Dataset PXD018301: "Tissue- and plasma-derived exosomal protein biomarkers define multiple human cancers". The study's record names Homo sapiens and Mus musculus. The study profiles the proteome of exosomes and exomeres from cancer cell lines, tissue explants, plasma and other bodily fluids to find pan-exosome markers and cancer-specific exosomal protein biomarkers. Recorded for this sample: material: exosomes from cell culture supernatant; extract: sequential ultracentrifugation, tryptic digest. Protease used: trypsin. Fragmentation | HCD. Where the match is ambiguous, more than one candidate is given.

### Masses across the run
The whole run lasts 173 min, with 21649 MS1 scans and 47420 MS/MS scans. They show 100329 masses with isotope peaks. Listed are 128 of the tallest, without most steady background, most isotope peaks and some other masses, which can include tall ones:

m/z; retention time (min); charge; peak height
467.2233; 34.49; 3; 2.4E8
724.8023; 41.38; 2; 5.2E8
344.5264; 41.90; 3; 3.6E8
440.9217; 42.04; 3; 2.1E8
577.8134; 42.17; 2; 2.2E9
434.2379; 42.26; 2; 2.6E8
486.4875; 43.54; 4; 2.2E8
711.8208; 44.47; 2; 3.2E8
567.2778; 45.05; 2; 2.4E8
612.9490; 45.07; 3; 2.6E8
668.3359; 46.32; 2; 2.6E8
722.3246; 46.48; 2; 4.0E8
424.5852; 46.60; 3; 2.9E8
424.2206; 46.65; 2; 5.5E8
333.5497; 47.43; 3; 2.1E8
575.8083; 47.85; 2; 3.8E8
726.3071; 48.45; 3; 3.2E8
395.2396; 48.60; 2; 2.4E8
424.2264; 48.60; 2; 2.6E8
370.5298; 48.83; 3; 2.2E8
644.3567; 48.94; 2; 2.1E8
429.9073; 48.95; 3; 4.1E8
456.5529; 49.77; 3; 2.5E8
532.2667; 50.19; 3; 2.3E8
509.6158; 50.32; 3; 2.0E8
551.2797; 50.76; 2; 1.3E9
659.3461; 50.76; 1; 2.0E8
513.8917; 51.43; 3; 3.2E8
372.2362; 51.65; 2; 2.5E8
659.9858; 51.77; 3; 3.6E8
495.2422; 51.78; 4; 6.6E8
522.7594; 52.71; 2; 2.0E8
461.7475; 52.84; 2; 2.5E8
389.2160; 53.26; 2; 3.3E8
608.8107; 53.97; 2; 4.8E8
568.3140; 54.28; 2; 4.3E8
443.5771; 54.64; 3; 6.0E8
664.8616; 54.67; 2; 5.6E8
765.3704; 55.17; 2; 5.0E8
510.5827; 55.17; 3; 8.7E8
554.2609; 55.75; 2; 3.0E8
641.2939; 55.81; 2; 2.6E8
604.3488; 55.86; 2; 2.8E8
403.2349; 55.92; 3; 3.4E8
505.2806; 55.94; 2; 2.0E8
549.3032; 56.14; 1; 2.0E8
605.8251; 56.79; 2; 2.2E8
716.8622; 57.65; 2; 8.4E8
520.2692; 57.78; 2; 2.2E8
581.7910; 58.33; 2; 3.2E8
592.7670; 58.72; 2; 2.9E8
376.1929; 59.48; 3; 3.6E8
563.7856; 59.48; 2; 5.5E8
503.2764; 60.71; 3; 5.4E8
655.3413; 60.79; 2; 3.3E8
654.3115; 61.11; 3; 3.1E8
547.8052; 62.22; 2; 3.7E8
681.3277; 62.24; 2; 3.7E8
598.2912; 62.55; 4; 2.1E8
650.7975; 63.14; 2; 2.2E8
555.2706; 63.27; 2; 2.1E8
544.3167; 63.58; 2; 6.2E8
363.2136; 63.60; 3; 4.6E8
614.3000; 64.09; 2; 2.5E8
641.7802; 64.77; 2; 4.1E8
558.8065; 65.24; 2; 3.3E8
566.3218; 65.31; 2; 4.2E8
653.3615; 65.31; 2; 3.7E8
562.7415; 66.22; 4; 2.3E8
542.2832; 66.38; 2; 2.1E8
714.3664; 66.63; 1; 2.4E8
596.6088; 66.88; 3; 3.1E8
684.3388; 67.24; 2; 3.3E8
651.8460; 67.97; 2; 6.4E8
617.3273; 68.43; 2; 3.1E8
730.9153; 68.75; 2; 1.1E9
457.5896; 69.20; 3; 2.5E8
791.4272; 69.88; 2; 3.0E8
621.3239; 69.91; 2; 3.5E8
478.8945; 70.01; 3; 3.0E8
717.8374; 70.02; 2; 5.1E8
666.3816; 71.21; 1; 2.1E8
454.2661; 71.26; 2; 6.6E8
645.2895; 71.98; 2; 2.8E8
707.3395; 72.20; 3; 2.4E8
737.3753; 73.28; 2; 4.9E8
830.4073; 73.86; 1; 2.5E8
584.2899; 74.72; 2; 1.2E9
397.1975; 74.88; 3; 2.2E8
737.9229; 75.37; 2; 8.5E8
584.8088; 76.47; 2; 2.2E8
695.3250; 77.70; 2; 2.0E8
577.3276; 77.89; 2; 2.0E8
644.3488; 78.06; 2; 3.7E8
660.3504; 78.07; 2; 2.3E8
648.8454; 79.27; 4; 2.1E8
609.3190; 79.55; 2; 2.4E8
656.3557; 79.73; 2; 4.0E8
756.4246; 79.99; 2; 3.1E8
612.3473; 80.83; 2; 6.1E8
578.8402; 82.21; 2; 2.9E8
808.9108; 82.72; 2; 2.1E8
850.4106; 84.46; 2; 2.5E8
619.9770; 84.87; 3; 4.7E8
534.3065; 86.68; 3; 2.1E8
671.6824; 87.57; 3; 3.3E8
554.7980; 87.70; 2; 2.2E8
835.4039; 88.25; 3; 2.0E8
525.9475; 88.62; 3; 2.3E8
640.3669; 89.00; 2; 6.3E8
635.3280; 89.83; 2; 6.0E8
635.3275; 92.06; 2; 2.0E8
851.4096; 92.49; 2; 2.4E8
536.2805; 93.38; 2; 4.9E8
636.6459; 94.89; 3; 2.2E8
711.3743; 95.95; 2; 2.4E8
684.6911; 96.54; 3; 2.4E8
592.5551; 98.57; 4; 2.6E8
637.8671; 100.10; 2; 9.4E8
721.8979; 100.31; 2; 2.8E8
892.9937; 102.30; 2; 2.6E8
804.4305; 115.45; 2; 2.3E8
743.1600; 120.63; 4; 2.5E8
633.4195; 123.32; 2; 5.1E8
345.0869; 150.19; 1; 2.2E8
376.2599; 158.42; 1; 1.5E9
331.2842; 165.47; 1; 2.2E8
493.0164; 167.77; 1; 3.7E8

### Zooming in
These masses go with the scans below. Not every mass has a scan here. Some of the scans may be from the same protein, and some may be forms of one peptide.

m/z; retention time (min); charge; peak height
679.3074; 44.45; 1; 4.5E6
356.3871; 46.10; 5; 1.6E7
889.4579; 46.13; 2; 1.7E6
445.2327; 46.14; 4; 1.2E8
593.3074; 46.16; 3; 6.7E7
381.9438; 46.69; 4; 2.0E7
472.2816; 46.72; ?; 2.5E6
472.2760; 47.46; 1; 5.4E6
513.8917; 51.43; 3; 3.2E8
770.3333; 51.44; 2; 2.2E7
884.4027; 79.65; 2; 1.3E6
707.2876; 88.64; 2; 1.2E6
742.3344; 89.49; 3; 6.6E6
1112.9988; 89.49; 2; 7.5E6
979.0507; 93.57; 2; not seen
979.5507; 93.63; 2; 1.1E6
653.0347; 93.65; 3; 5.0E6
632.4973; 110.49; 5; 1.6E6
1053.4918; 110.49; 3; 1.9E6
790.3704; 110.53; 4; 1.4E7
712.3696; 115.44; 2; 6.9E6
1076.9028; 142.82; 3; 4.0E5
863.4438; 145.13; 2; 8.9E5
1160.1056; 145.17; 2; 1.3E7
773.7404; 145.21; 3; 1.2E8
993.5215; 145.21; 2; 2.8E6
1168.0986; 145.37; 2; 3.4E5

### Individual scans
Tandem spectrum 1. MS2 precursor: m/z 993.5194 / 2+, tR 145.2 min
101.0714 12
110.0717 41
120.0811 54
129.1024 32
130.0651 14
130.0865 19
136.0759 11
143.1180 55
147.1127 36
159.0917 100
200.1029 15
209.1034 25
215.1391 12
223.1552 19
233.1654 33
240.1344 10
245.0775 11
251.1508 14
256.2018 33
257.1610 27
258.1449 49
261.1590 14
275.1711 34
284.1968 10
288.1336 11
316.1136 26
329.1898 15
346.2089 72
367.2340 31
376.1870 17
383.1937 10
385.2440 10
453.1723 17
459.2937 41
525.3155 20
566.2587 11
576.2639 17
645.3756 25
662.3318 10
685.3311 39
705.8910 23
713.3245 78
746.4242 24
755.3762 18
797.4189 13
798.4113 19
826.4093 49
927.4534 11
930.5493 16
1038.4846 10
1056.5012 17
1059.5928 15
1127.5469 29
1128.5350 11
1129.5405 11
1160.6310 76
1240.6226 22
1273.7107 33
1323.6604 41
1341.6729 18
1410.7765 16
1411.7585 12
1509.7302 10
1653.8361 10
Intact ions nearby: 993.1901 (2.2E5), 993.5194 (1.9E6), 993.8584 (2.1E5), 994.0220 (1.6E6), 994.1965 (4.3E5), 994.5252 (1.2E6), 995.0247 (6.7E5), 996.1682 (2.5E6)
Ion assignments: 159.0917: imm. W; 713.3245: b6; 1160.6310: y10; 346.2089: y3; 120.0811: imm. F; 258.1449: y2-NH3; 826.4093: b7; 110.0717: imm. H; 459.2937: y4; 1323.6604: b12-H2O; 685.3311: a6; 147.1127: y1; 275.1711: y2; 233.1654: a2; 1273.7107: y11; 129.1024: y1-H2O; 1127.5469: b10; 257.1610: y2-H2O; 316.1136: DEA internal; 209.1034: AH internal; 645.3756: y5; 746.4242: y6; 705.8910: y12^2+; 1240.6226: b11; 798.4113: a7; 223.1552: HI-CO internal; 130.0865: y1-NH3; 755.3762: b13-H2O^2+; 1341.6729: b12; 376.1870: b3; 453.1723: DEAH internal; 1056.5012: b9; 576.2639: b5; 930.5493: y8; 1410.7765: y12; 1059.5928: y9; 200.1029: AQ internal; 251.1508: HI internal; 261.1590: b2; 797.4189: y14-NH3^2+; 215.1391: IT internal; 101.0714: imm. Q; 927.4534: b8; 288.1336: TW internal; 245.0775: DE internal; 662.3318: b12-H2O^2+; 1038.4846: b9-H2O; 1509.7302: b13-H2O
Best hit: FIDEAHITEALTWLAQK (99%)

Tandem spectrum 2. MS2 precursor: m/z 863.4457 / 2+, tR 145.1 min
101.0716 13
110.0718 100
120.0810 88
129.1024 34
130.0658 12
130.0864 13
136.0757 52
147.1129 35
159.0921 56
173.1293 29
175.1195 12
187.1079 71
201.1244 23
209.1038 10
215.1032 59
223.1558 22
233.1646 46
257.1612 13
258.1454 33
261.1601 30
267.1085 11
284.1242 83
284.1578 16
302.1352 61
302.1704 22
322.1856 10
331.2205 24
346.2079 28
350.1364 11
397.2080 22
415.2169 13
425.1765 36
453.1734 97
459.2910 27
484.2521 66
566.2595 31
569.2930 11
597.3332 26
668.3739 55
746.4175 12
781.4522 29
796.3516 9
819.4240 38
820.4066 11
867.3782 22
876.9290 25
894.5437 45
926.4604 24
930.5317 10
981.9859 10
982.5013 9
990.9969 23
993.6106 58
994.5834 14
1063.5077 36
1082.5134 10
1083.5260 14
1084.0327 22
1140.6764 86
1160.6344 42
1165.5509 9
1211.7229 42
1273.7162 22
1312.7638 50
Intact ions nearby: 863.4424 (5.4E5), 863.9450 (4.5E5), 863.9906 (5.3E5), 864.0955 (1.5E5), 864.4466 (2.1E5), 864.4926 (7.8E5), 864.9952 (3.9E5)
Against scan 1, this peptide measures about 260.15 Da lighter. Recurring here: that scan's y1, y3, y4, y6, y8, y10 and y11. Moved by the same mass: that scan's b6 to 453.1734 (b4 here), b7 to 566.2595 (b5 here), b9 to 796.3516 (b7 here).
Ion assignments: 110.0718: imm. H; 453.1734: b4; 284.1242: TEA-H2O internal; 302.1352: TEA internal; 159.0921: imm. W; 1160.6344: y10; 425.1765: a4; 1063.5077: b10-H2O; 147.1129: y1; 129.1024: y1-H2O; 258.1454: y2-NH3; 566.2595: b5; 346.2079: y3; 459.2910: y4; 867.3782: b8; 1273.7162: y11; 101.0716: imm. Q; 257.1612: y2-H2O; 415.2169: ITEA internal; 130.0864: y1-NH3; 746.4175: y6; 930.5317: y8; 322.1856: AHI internal; 796.3516: b7
Best hit: DEAHITEALTWLAQK (99%)

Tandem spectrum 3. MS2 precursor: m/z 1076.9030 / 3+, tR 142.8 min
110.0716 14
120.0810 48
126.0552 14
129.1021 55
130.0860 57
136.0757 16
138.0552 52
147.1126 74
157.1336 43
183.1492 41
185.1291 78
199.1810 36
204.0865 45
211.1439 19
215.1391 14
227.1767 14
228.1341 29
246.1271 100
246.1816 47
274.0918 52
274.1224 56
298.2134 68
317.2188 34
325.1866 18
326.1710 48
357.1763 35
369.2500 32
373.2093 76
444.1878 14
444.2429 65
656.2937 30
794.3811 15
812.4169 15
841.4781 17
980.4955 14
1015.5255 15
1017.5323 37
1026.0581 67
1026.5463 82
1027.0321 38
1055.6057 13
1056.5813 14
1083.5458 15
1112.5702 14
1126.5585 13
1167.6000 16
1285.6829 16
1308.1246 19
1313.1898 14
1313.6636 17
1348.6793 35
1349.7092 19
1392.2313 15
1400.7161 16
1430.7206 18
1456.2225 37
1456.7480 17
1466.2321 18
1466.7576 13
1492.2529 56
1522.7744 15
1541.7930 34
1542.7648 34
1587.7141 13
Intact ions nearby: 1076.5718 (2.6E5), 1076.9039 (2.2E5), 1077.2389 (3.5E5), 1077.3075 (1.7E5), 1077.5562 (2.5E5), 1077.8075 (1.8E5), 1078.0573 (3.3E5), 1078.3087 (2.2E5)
Ion assignments: 185.1291: b2; 147.1126: y1; 298.2134: b3; 1026.0581: y17^2+; 130.0860: y1-NH3; 129.1021: y1-H2O; 120.0810: imm. F; 246.1816: y2; 157.1336: a2; 1017.5323: y17-NH3^2+; 1348.6793: y24^2+; 357.1763: LAGN(deam) internal; 317.2188: y3; 369.2500: b4; 1456.7480: y26-H2O^2+; 136.0757: imm. Y; 1083.5458: y18^2+; 1313.1898: y23^2+; 980.4955: b18-NH3^2+
Best hit: ALLAYAFALAGN(deam)QERRTEVLTSLYEEAVK at M+1 (70%); else ALLAYAFALAGNQ(deam)ERRTEVLTSLYEEAVK at M+1 (5%); else none of these (25%)

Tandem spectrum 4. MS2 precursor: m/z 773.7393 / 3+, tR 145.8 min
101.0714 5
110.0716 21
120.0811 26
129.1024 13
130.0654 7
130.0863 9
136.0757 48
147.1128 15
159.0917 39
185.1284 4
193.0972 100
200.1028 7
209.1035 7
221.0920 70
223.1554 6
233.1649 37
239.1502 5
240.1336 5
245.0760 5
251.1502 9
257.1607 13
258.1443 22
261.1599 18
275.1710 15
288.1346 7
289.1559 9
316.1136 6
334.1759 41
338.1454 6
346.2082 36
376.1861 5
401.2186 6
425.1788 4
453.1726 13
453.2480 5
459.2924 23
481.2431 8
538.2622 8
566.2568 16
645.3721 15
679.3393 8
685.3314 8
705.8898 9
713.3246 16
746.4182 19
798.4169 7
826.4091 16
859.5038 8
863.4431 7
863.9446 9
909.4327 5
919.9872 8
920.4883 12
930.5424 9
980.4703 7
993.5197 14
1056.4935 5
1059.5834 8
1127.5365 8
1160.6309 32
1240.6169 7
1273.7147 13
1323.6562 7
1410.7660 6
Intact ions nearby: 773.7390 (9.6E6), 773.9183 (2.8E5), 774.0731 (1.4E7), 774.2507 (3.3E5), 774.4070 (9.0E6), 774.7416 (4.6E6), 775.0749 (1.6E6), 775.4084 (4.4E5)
Relative to scan 1, this peptide measures about 333.17 Da heavier. The two peak together, so the shorter may have broken off the longer in the ion source. The peaks in common include that scan's y5, y6, y8, y9, y10, y11, y12 and y12^2+. Shifted by that mass: that scan's b5 to 909.4327 (b8 here).
Ion assignments: 193.0972: a2; 221.0920: b2; 136.0757: imm. Y; 334.1759: b3; 159.0917: imm. W; 233.1649: IF-CO internal; 346.2082: y3; 1160.6309: y10; 120.0811: imm. F; 459.2924: y4; 258.1443: y2-NH3; 110.0716: imm. H; 746.4182: y6; 261.1599: IF internal; 147.1128: y1; 645.3721: y5; 275.1710: y2; 993.5197: y17^2+; 129.1024: y1-H2O; 1273.7147: y11; 453.1726: DEAH internal; 257.1607: y2-H2O; 920.4883: y16^2+ isotope; 930.5424: y8; 863.9446: y15^2+ isotope; 705.8898: y12^2+; 130.0863: y1-NH3; 251.1502: HI internal; 859.5038: y7; 1059.5834: y9; 481.2431: b4; 919.9872: y16^2+; 200.1028: AQ internal; 863.4431: y15^2+; 288.1346: TW internal; 209.1035: AH internal; 316.1136: DEA internal; 223.1554: HI-CO internal; 1410.7660: y12; 401.2186: LTW internal; 338.1454: EAH internal; 453.2480: a4; 376.1861: FID internal; 909.4327: b8; 101.0714: imm. Q; 245.0760: DE internal; 185.1284: AL internal
Best hit: GYIFIDEAHITEALTWLAQK (99%)

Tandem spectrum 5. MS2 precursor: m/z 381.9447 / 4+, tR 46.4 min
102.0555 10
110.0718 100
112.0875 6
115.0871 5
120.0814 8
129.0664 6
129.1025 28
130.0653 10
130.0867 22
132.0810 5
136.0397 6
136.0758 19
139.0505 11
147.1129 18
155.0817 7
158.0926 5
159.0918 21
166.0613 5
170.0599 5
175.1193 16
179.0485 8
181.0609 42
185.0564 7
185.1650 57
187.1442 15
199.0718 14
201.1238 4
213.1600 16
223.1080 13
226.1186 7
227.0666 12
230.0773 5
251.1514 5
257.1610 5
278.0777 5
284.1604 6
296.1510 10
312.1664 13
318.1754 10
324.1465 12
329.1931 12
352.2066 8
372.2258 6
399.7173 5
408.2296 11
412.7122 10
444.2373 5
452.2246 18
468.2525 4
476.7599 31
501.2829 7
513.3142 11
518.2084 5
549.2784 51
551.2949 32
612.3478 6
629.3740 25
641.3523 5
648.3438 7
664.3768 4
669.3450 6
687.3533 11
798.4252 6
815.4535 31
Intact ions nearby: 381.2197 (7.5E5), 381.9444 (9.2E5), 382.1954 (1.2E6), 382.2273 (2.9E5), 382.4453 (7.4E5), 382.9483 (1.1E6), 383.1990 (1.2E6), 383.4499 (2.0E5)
Ion assignments: 110.0718: imm. H; 815.4535: y6; 476.7599: y7^2+; 129.1025: y1-H2O; 629.3740: y5; 130.0867: y1-NH3; 159.0918: imm. W; 147.1129: y1; 227.0666: b2-H2O; 408.2296: y6^2+; 318.1754: y7^3+; 102.0555: a1; 112.0875: imm. R-NH3; 372.2258: y3; 798.4252: y6-NH3; 612.3478: y5-NH3; 257.1610: y2-H2O; 444.2373: WTR internal; 399.7173: y6-NH3^2+
Best hit: EDNTIHWTRPQK (90%)

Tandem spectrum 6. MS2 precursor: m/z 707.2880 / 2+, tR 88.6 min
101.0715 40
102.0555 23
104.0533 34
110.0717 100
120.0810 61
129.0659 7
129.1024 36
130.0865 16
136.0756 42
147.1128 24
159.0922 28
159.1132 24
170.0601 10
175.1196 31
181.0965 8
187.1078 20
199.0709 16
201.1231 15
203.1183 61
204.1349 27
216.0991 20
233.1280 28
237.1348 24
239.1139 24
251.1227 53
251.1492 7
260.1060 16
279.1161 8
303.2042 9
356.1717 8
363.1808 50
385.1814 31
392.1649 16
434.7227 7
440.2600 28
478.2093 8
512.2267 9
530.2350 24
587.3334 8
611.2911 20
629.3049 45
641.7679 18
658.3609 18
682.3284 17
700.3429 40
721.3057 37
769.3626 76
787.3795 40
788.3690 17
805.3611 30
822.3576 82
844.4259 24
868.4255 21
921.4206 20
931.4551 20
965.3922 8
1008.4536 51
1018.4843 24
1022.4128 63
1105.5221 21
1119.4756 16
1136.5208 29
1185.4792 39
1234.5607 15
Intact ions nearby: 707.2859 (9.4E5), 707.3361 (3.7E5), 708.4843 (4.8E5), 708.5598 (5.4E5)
Ion assignments: 1022.4128: y9; 136.0756: imm. Y; 101.0715: imm. Q; 1185.4792: y10; 104.0533: imm. M; 175.1196: y1; 805.3611: y7; 102.0555: imm. E; 641.7679: y11^2+; 392.1649: b3; 965.3922: y8
Best hit: MPYGC(cam)GEQNMAR (95%)

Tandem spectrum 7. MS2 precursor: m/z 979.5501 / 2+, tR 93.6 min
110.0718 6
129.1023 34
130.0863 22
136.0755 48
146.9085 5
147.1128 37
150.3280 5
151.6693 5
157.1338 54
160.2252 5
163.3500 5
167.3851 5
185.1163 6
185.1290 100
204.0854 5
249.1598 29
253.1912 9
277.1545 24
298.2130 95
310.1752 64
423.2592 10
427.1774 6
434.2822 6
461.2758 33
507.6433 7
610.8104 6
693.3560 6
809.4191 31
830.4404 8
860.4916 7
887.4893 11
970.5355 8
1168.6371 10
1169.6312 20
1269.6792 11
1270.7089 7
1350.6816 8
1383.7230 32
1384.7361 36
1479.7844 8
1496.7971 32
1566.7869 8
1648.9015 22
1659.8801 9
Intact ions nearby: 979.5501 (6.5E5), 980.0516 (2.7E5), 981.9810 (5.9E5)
Ion assignments: 185.1290: b2; 298.2130: b3; 310.1752: y2; 157.1338: a2; 136.0755: imm. Y; 147.1128: y1; 1384.7361: y11 isotope; 129.1023: y1-H2O; 461.2758: b4; 1383.7230: y11; 1496.7971: y12; 249.1598: LY-CO internal; 277.1545: LY internal; 130.0863: y1-NH3; 1169.6312: y9 isotope; 1269.6792: y10; 423.2592: y3; 1168.6371: y9; 1659.8801: y13; 970.5355: p-NH3^2+; 830.4404: y13^2+; 1479.7844: y12-NH3
Best hit: AILYLNTGYQRQLLYK at M+1 (99%)

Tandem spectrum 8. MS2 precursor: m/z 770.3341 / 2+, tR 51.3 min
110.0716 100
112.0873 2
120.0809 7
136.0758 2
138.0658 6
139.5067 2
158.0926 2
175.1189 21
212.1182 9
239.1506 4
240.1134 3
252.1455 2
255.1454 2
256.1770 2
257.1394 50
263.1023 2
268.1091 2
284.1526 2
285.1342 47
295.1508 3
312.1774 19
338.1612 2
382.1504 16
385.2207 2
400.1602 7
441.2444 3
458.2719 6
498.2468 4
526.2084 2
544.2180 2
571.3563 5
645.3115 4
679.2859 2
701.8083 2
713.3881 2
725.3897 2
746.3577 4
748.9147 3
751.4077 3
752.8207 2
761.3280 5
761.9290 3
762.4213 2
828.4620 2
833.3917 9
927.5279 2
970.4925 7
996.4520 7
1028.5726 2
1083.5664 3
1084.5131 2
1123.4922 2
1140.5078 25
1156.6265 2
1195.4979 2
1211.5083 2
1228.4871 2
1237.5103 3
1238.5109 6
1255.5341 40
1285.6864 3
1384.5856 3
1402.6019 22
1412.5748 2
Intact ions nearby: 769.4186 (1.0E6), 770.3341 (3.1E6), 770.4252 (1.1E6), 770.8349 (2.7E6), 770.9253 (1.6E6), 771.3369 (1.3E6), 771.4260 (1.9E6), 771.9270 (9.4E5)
Ion assignments: 110.0716: imm. H; 257.1394: a2; 285.1342: b2; 1255.5341: y11; 1140.5078: y10; 1402.6019: y12; 175.1189: y1; 312.1774: y2; 382.1504: b3-H2O; 833.3917: y7; 996.4520: y8; 120.0809: imm. F; 400.1602: b3; 1238.5109: y11-NH3; 761.3280: p-H2O^2+; 746.3577: y6; 498.2468: y4; 645.3115: y5; 1384.5856: y12-H2O; 295.1508: y2-NH3; 701.8083: y12^2+; 158.0926: y1-NH3; 544.2180: b5; 526.2084: b5-H2O; 263.1023: FD internal; 1228.4871: b11; 136.0758: imm. Y; 112.0873: imm. R-NH3
Best hit: HFDGSYSTFGEHR (99%)

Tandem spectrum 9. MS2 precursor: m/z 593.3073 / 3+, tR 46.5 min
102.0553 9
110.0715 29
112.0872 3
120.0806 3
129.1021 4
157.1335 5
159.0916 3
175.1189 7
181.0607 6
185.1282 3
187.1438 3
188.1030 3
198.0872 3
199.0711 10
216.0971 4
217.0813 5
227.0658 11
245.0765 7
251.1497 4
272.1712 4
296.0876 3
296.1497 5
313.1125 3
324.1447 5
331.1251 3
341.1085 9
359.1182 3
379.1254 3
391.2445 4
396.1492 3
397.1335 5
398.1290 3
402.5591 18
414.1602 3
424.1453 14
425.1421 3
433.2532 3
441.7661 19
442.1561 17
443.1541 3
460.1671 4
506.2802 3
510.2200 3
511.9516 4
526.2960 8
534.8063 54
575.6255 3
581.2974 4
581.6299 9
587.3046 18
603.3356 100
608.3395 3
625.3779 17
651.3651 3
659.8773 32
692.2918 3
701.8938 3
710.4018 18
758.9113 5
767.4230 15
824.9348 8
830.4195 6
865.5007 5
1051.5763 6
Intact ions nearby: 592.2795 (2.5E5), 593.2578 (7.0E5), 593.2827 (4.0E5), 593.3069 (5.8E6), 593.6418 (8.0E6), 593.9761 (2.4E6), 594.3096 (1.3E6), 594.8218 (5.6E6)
Against scan 5, the neutral mass is about 253.15 Da heavier. Moved by the same mass, divided by the ion's charge: scan 5's y3 to 625.3779 (y5 here), y6^2+ to 534.8063 (y8^2+ here), y7^2+ to 603.3356 (y9^2+ here).
Ion assignments: 603.3356: y9^2+; 534.8063: y8^2+; 659.8773: y10^2+; 110.0715: imm. H; 441.7661: y7^2+; 587.3046: p-H2O^3+; 710.4018: y11^2+; 442.1561: b4-H2O; 625.3779: y5; 767.4230: y12^2+; 227.0658: b2-H2O; 102.0553: a1; 341.1085: b3-H2O; 824.9348: y13^2+; 526.2960: y8-NH3^2+; 175.1189: y1; 245.0765: b2; 1051.5763: y8-NH3; 324.1447: HW internal; 217.0813: a2; 758.9113: y12-NH3^2+; 865.5007: y7-NH3; 296.1497: HW-CO internal; 581.2974: HWTR internal; 272.1712: y2; 251.1497: IH internal; 511.9516: y12^3+; 216.0971: NT internal; 460.1671: b4; 391.2445: y6^2+; 159.0916: imm. W; 359.1182: b3; 651.3651: y10-NH3^2+; 701.8938: y11-NH3^2+; 112.0872: imm. R-NH3; 198.0872: NT-H2O internal; 188.1030: NT-CO internal; 433.2532: y7-NH3^2+; 331.1251: a3
Best hit: EDNTIHWTRPQKPR (99%)

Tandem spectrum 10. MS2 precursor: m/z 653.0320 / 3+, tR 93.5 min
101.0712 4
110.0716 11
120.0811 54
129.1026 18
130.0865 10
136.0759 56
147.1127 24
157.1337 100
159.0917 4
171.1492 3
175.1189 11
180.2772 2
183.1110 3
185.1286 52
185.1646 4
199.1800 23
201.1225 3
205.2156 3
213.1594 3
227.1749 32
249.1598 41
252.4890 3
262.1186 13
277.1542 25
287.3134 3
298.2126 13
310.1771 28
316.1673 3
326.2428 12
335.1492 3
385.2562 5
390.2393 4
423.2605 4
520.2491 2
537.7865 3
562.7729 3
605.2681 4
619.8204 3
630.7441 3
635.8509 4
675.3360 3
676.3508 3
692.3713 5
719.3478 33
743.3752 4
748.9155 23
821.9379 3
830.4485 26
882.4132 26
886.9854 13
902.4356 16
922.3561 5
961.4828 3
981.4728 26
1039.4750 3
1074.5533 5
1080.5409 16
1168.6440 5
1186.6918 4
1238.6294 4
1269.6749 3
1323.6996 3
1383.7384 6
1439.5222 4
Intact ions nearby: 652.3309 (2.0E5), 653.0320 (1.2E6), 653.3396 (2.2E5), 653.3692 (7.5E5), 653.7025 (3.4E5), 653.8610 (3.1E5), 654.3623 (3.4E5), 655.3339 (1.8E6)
Ion assignments: 157.1337: a2; 136.0759: imm. Y; 185.1286: b2; 249.1598: LY-CO internal; 227.1749: IL internal; 310.1771: y2; 830.4485: y13^2+; 277.1542: LY internal; 147.1127: y1; 199.1800: IL-CO internal; 748.9155: y12^2+; 129.1026: y1-H2O; 886.9854: y14^2+; 298.2126: b3; 130.0865: y1-NH3; 1383.7384: y11; 692.3713: y11^2+; 1168.6440: y9; 101.0712: imm. Q; 390.2393: ILY internal; 423.2605: y3; 821.9379: y13-NH3^2+
Best hit: AILYLNTGYQRQLLYK (99%)

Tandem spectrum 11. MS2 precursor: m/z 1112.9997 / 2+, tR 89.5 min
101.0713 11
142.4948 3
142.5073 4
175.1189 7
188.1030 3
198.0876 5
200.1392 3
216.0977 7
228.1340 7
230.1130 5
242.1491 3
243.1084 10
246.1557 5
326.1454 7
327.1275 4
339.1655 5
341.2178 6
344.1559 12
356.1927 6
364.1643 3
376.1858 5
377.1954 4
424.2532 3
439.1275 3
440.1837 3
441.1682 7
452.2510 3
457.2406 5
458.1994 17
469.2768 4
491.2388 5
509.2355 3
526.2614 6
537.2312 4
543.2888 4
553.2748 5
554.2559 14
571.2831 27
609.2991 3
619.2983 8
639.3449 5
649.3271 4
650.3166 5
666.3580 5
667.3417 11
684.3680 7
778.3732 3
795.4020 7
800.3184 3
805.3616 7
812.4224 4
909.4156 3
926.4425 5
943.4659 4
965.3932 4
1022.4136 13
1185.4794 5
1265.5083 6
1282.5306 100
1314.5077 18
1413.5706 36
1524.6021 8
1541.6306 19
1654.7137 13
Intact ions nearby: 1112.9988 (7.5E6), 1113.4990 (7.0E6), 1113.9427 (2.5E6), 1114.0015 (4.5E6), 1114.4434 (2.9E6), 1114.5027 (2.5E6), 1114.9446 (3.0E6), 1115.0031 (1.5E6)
Relative to scan 6, this peptide measures about 811.42 Da heavier. Shared peaks include that scan's y1, y7, y8, y9 and y10.
Ion assignments: 1282.5306: y11; 1413.5706: y12; 571.2831: b5; 1541.6306: y13; 458.1994: b4; 554.2559: b5-NH3; 1022.4136: y9; 1654.7137: y14; 344.1559: b3; 667.3417: b6-NH3; 101.0713: imm. Q; 243.1084: QN internal; 619.2983: y5; 1524.6021: y13-NH3; 175.1189: y1; 228.1340: NL internal; 805.3616: y7; 216.0977: b2; 441.1682: b4-NH3; 795.4020: b7-NH3; 326.1454: b3-H2O; 684.3680: b6; 356.1927: QNL internal; 1265.5083: y11-NH3; 341.2178: NLL internal; 666.3580: b6-H2O; 926.4425: b8-NH3; 553.2748: b5-H2O; 457.2406: TQNL internal; 230.1130: TQ internal; 1185.4794: y10; 491.2388: y4; 246.1557: y2; 198.0876: b2-H2O; 812.4224: b7; 965.3932: y8; 943.4659: b8; 469.2768: QNLL internal; 327.1275: b3-NH3; 543.2888: a5; 377.1954: y3; 440.1837: b4-H2O; 200.1392: NL-CO internal; 188.1030: a2; 242.1491: LQ internal
Best hit: NTQNLLQMPYGC(cam)GEQNMAR (99%)

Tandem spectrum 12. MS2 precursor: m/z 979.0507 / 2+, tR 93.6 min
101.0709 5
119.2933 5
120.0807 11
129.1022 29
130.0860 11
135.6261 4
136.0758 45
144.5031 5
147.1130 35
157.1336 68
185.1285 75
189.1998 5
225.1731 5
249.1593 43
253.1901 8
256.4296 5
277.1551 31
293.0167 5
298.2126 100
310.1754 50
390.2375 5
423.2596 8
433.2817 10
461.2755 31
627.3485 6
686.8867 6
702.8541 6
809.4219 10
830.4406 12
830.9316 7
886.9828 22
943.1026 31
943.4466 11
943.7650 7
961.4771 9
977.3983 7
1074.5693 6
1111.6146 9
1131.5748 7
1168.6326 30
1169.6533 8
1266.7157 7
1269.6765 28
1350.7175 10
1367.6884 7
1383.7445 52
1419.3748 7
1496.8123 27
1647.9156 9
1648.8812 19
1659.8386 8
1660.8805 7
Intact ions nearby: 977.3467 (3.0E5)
Same neutral mass as scan 10, at another charge and at about the same time. Shared peaks include scan 10's b3, y1, y2, y3, y9, y11, y13^2+ and y14^2+.
Ion assignments: 298.2126: b3; 185.1285: b2; 157.1336: a2; 1383.7445: y11; 310.1754: y2; 136.0758: imm. Y; 249.1593: LY-CO internal; 147.1130: y1; 277.1551: LY internal; 461.2755: b4; 1168.6326: y9; 129.1022: y1-H2O; 1269.6765: y10; 1496.8123: y12; 886.9828: y14^2+; 830.4406: y13^2+; 130.0860: y1-NH3; 433.2817: a4; 1647.9156: b14; 1111.6146: y8; 423.2596: y3; 702.8541: b12-NH3^2+; 390.2375: ILY internal; 101.0709: imm. Q
Best hit: AILYLNTGYQRQLLYK (99%)

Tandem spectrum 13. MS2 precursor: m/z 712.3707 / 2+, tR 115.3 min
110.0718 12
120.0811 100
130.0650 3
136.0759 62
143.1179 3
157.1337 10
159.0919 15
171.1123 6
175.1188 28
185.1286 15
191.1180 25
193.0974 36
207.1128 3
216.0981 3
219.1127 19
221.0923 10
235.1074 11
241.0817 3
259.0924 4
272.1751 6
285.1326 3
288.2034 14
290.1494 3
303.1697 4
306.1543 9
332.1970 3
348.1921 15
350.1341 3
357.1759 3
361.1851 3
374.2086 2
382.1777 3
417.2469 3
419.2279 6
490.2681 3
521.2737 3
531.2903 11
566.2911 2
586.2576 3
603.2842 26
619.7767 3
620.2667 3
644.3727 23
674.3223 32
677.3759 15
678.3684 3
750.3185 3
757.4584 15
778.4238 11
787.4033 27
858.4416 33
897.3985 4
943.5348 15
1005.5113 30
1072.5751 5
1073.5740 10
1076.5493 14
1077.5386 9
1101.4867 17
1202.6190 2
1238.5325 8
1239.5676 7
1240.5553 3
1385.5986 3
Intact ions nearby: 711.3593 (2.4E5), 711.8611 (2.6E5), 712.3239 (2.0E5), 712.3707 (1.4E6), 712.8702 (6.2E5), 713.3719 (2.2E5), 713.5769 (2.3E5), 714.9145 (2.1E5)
Ion assignments: 120.0811: imm. F; 136.0759: imm. Y; 858.4416: y8; 674.3223: y6; 1005.5113: y9; 175.1188: y1; 787.4033: y7; 603.2842: y5; 191.1180: AF-CO internal; 219.1127: AF internal; 185.1286: b2; 348.1921: b3; 1076.5493: y10; 235.1074: AY internal; 157.1337: a2; 419.2279: b4; 207.1128: AY-CO internal; 586.2576: y5-NH3; 382.1777: YAF internal; 332.1970: FAL internal; 290.1494: AFA internal; 566.2911: b5
Best hit: LAYAFALAGNQER (99%)

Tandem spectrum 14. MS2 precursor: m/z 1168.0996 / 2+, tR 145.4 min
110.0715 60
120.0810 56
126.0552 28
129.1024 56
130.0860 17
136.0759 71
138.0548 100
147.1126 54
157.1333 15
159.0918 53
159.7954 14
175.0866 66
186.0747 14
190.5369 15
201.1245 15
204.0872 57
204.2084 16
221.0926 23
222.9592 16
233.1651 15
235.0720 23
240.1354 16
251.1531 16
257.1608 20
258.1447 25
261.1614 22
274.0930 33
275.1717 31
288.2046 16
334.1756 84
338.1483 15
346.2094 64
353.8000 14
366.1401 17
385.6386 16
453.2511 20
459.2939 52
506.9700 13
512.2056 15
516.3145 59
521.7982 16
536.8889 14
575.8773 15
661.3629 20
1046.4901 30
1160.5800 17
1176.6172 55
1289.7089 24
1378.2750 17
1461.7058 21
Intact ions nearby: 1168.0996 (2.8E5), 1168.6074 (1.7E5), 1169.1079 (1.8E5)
Ion assignments: 334.1756: b3; 136.0759: imm. Y; 346.2094: y3; 110.0715: imm. H; 129.1024: y1-H2O; 120.0810: imm. F; 1176.6172: y10; 147.1126: y1; 159.0918: imm. W; 459.2939: y4; 275.1717: y2; 1046.4901: b9; 258.1447: y2-NH3; 1289.7089: y11; 221.0926: b2; 261.1614: IF internal; 661.3629: y5; 257.1608: y2-H2O; 130.0860: y1-NH3; 338.1483: EAH internal; 233.1651: IF-CO internal
Best hit: GYIFIDEAHITEALTW(ox)LAQK (40%); else none of these (60%)

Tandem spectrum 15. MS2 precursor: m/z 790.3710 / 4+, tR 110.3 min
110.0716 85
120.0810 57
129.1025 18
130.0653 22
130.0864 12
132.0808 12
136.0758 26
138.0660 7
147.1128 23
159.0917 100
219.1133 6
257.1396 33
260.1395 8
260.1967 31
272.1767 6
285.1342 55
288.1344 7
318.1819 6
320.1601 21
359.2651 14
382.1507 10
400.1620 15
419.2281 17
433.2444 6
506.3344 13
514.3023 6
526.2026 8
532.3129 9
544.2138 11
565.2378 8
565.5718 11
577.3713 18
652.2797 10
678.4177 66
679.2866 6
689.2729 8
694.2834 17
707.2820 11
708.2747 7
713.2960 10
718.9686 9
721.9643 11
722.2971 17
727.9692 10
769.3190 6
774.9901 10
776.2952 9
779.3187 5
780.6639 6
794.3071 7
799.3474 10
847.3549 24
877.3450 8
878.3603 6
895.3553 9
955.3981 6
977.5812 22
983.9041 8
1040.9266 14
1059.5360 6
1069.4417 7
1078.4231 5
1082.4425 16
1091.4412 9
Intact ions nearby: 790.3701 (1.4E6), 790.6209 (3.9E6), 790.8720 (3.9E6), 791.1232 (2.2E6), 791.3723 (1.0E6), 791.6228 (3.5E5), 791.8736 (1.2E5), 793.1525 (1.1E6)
Compared with scan 8, the neutral mass is about 1618.80 Da heavier. Recurring here: scan 8's b2, b3 and b5.
Ion assignments: 159.0917: imm. W; 110.0716: imm. H; 678.4177: y6; 120.0810: imm. F; 285.1342: b2; 257.1396: a2; 260.1967: y2; 136.0758: imm. Y; 847.3549: b15^2+; 147.1128: y1; 977.5812: y8; 320.1601: TAF internal; 577.3713: y5; 129.1025: y1-H2O; 694.2834: b19^3+; 419.2281: TAFV internal; 1082.4425: b20-H2O^2+; 400.1620: b3; 1040.9266: b19^2+; 359.2651: y3; 506.3344: y4; 130.0864: y1-NH3; 707.2820: b6; 544.2138: b5; 565.5718: b15^3+ isotope; 382.1507: b3-H2O; 727.9692: b20^3+; 776.2952: b7-H2O; 895.3553: b8; 1091.4412: b20^2+; 877.3450: b8-H2O; 689.2729: b6-H2O; 565.2378: b15^3+; 526.2026: b5-H2O; 983.9041: b18^2+; 260.1395: TW-CO internal; 288.1344: TW internal; 794.3071: b7; 433.2444: LTAF internal; 318.1819: AFV internal; 955.3981: b17^2+; 679.2866: a6; 219.1133: AF internal
Best hit: HFDGSYSTFGEHRGN(deam)SEGNTWLTAFVLK (90%)

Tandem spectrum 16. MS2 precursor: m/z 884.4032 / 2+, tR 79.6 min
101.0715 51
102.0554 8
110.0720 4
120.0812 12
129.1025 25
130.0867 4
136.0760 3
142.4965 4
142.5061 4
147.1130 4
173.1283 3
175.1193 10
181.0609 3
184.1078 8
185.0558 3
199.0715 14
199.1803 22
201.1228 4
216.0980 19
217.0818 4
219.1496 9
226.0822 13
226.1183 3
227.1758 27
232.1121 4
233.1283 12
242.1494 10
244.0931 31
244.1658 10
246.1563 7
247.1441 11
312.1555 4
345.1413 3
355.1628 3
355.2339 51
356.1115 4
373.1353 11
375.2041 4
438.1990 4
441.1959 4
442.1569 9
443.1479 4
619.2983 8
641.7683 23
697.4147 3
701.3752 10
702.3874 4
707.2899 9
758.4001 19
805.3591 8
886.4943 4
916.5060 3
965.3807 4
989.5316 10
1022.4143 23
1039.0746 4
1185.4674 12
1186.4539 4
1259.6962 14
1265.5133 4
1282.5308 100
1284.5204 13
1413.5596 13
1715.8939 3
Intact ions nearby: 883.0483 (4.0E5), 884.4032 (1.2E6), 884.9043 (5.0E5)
Compared with scan 6, this peptide measures about 354.23 Da heavier. Shared peaks include that scan's y1, y7, y9, y10 and y11^2+.
Ion assignments: 1282.5308: y11; 101.0715: imm. Q; 355.2339: b3; 227.1758: b2; 1022.4143: y9; 641.7683: y11^2+; 199.1803: a2; 1413.5596: y12; 1185.4674: y10; 175.1193: y1; 242.1494: LQ internal; 707.2899: y12^2+; 619.2983: y5; 102.0554: imm. E; 805.3591: y7; 246.1563: y2; 1265.5133: y11-NH3; 136.0760: imm. Y
Best hit: LLQMPYGC(cam)GEQNMAR (99%)

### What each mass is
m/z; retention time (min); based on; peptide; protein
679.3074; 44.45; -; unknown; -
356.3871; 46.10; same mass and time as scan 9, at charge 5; EDNTIHWTRPQKPR; A2M of Bos taurus, a contaminant
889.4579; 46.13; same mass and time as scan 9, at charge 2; EDNTIHWTRPQKPR; A2M of Bos taurus, a contaminant
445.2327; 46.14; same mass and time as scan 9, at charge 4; EDNTIHWTRPQKPR; A2M of Bos taurus, a contaminant
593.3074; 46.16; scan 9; EDNTIHWTRPQKPR; A2M of Bos taurus, a contaminant
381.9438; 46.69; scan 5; EDNTIHWTRPQK; A2M of Bos taurus, a contaminant
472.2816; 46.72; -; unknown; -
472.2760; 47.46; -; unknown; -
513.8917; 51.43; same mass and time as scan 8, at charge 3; HFDGSYSTFGEHR; A2M of Bos taurus, a contaminant
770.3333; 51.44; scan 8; HFDGSYSTFGEHR; A2M of Bos taurus, a contaminant
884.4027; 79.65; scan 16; LLQMPYGC(cam)GEQNMAR; A2M of Bos taurus, a contaminant
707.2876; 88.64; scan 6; MPYGC(cam)GEQNMAR; A2M of Bos taurus, a contaminant
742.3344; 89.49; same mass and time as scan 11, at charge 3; NTQNLLQMPYGC(cam)GEQNMAR; A2M of Bos taurus, a contaminant
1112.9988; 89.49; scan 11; NTQNLLQMPYGC(cam)GEQNMAR; A2M of Bos taurus, a contaminant
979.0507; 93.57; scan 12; AILYLNTGYQRQLLYK; A2M of Bos taurus, a contaminant
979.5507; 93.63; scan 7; AILYLNTGYQRQLLYK at M+1; A2M of Bos taurus, a contaminant
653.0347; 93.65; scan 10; AILYLNTGYQRQLLYK; A2M of Bos taurus, a contaminant
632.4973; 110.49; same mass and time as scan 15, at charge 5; HFDGSYSTFGEHRGN(deam)SEGNTWLTAFVLK; A2M of Bos taurus, a contaminant
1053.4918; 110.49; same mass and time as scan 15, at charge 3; HFDGSYSTFGEHRGN(deam)SEGNTWLTAFVLK; A2M of Bos taurus, a contaminant
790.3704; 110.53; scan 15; HFDGSYSTFGEHRGN(deam)SEGNTWLTAFVLK; A2M of Bos taurus, a contaminant
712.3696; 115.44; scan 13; LAYAFALAGNQER; A2M of Bos taurus, a contaminant
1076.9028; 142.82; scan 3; ALLAYAFALAGN(deam)QERRTEVLTSLYEEAVK at M+1 (uncertain); A2M of Bos taurus, a contaminant, if the peptide is right
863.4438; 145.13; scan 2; DEAHITEALTWLAQK; A2M of Bos taurus, a contaminant
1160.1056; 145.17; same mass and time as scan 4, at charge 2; GYIFIDEAHITEALTWLAQK; A2M of Bos taurus, a contaminant
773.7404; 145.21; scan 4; GYIFIDEAHITEALTWLAQK; A2M of Bos taurus, a contaminant
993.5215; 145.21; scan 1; FIDEAHITEALTWLAQK; A2M of Bos taurus, a contaminant
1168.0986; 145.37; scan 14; GYIFIDEAHITEALTW(ox)LAQK (only a guess); A2M of Bos taurus, a contaminant, if the peptide is right

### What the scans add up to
- Scans 1, 2, 4, 5, 6, 7, 8, 9, 10, 11, 12, 13, 15 and 16: 12 peptides of Alpha-2-macroglobulin (A2M, Q7SIH1, Bos taurus), a common contaminant. These scans cover residues 998-1016, 1041-1084, 1091-1110, 1187-1199 and 1214-1227 of its 1510 residues. Scans 3 and 14 may belong here too.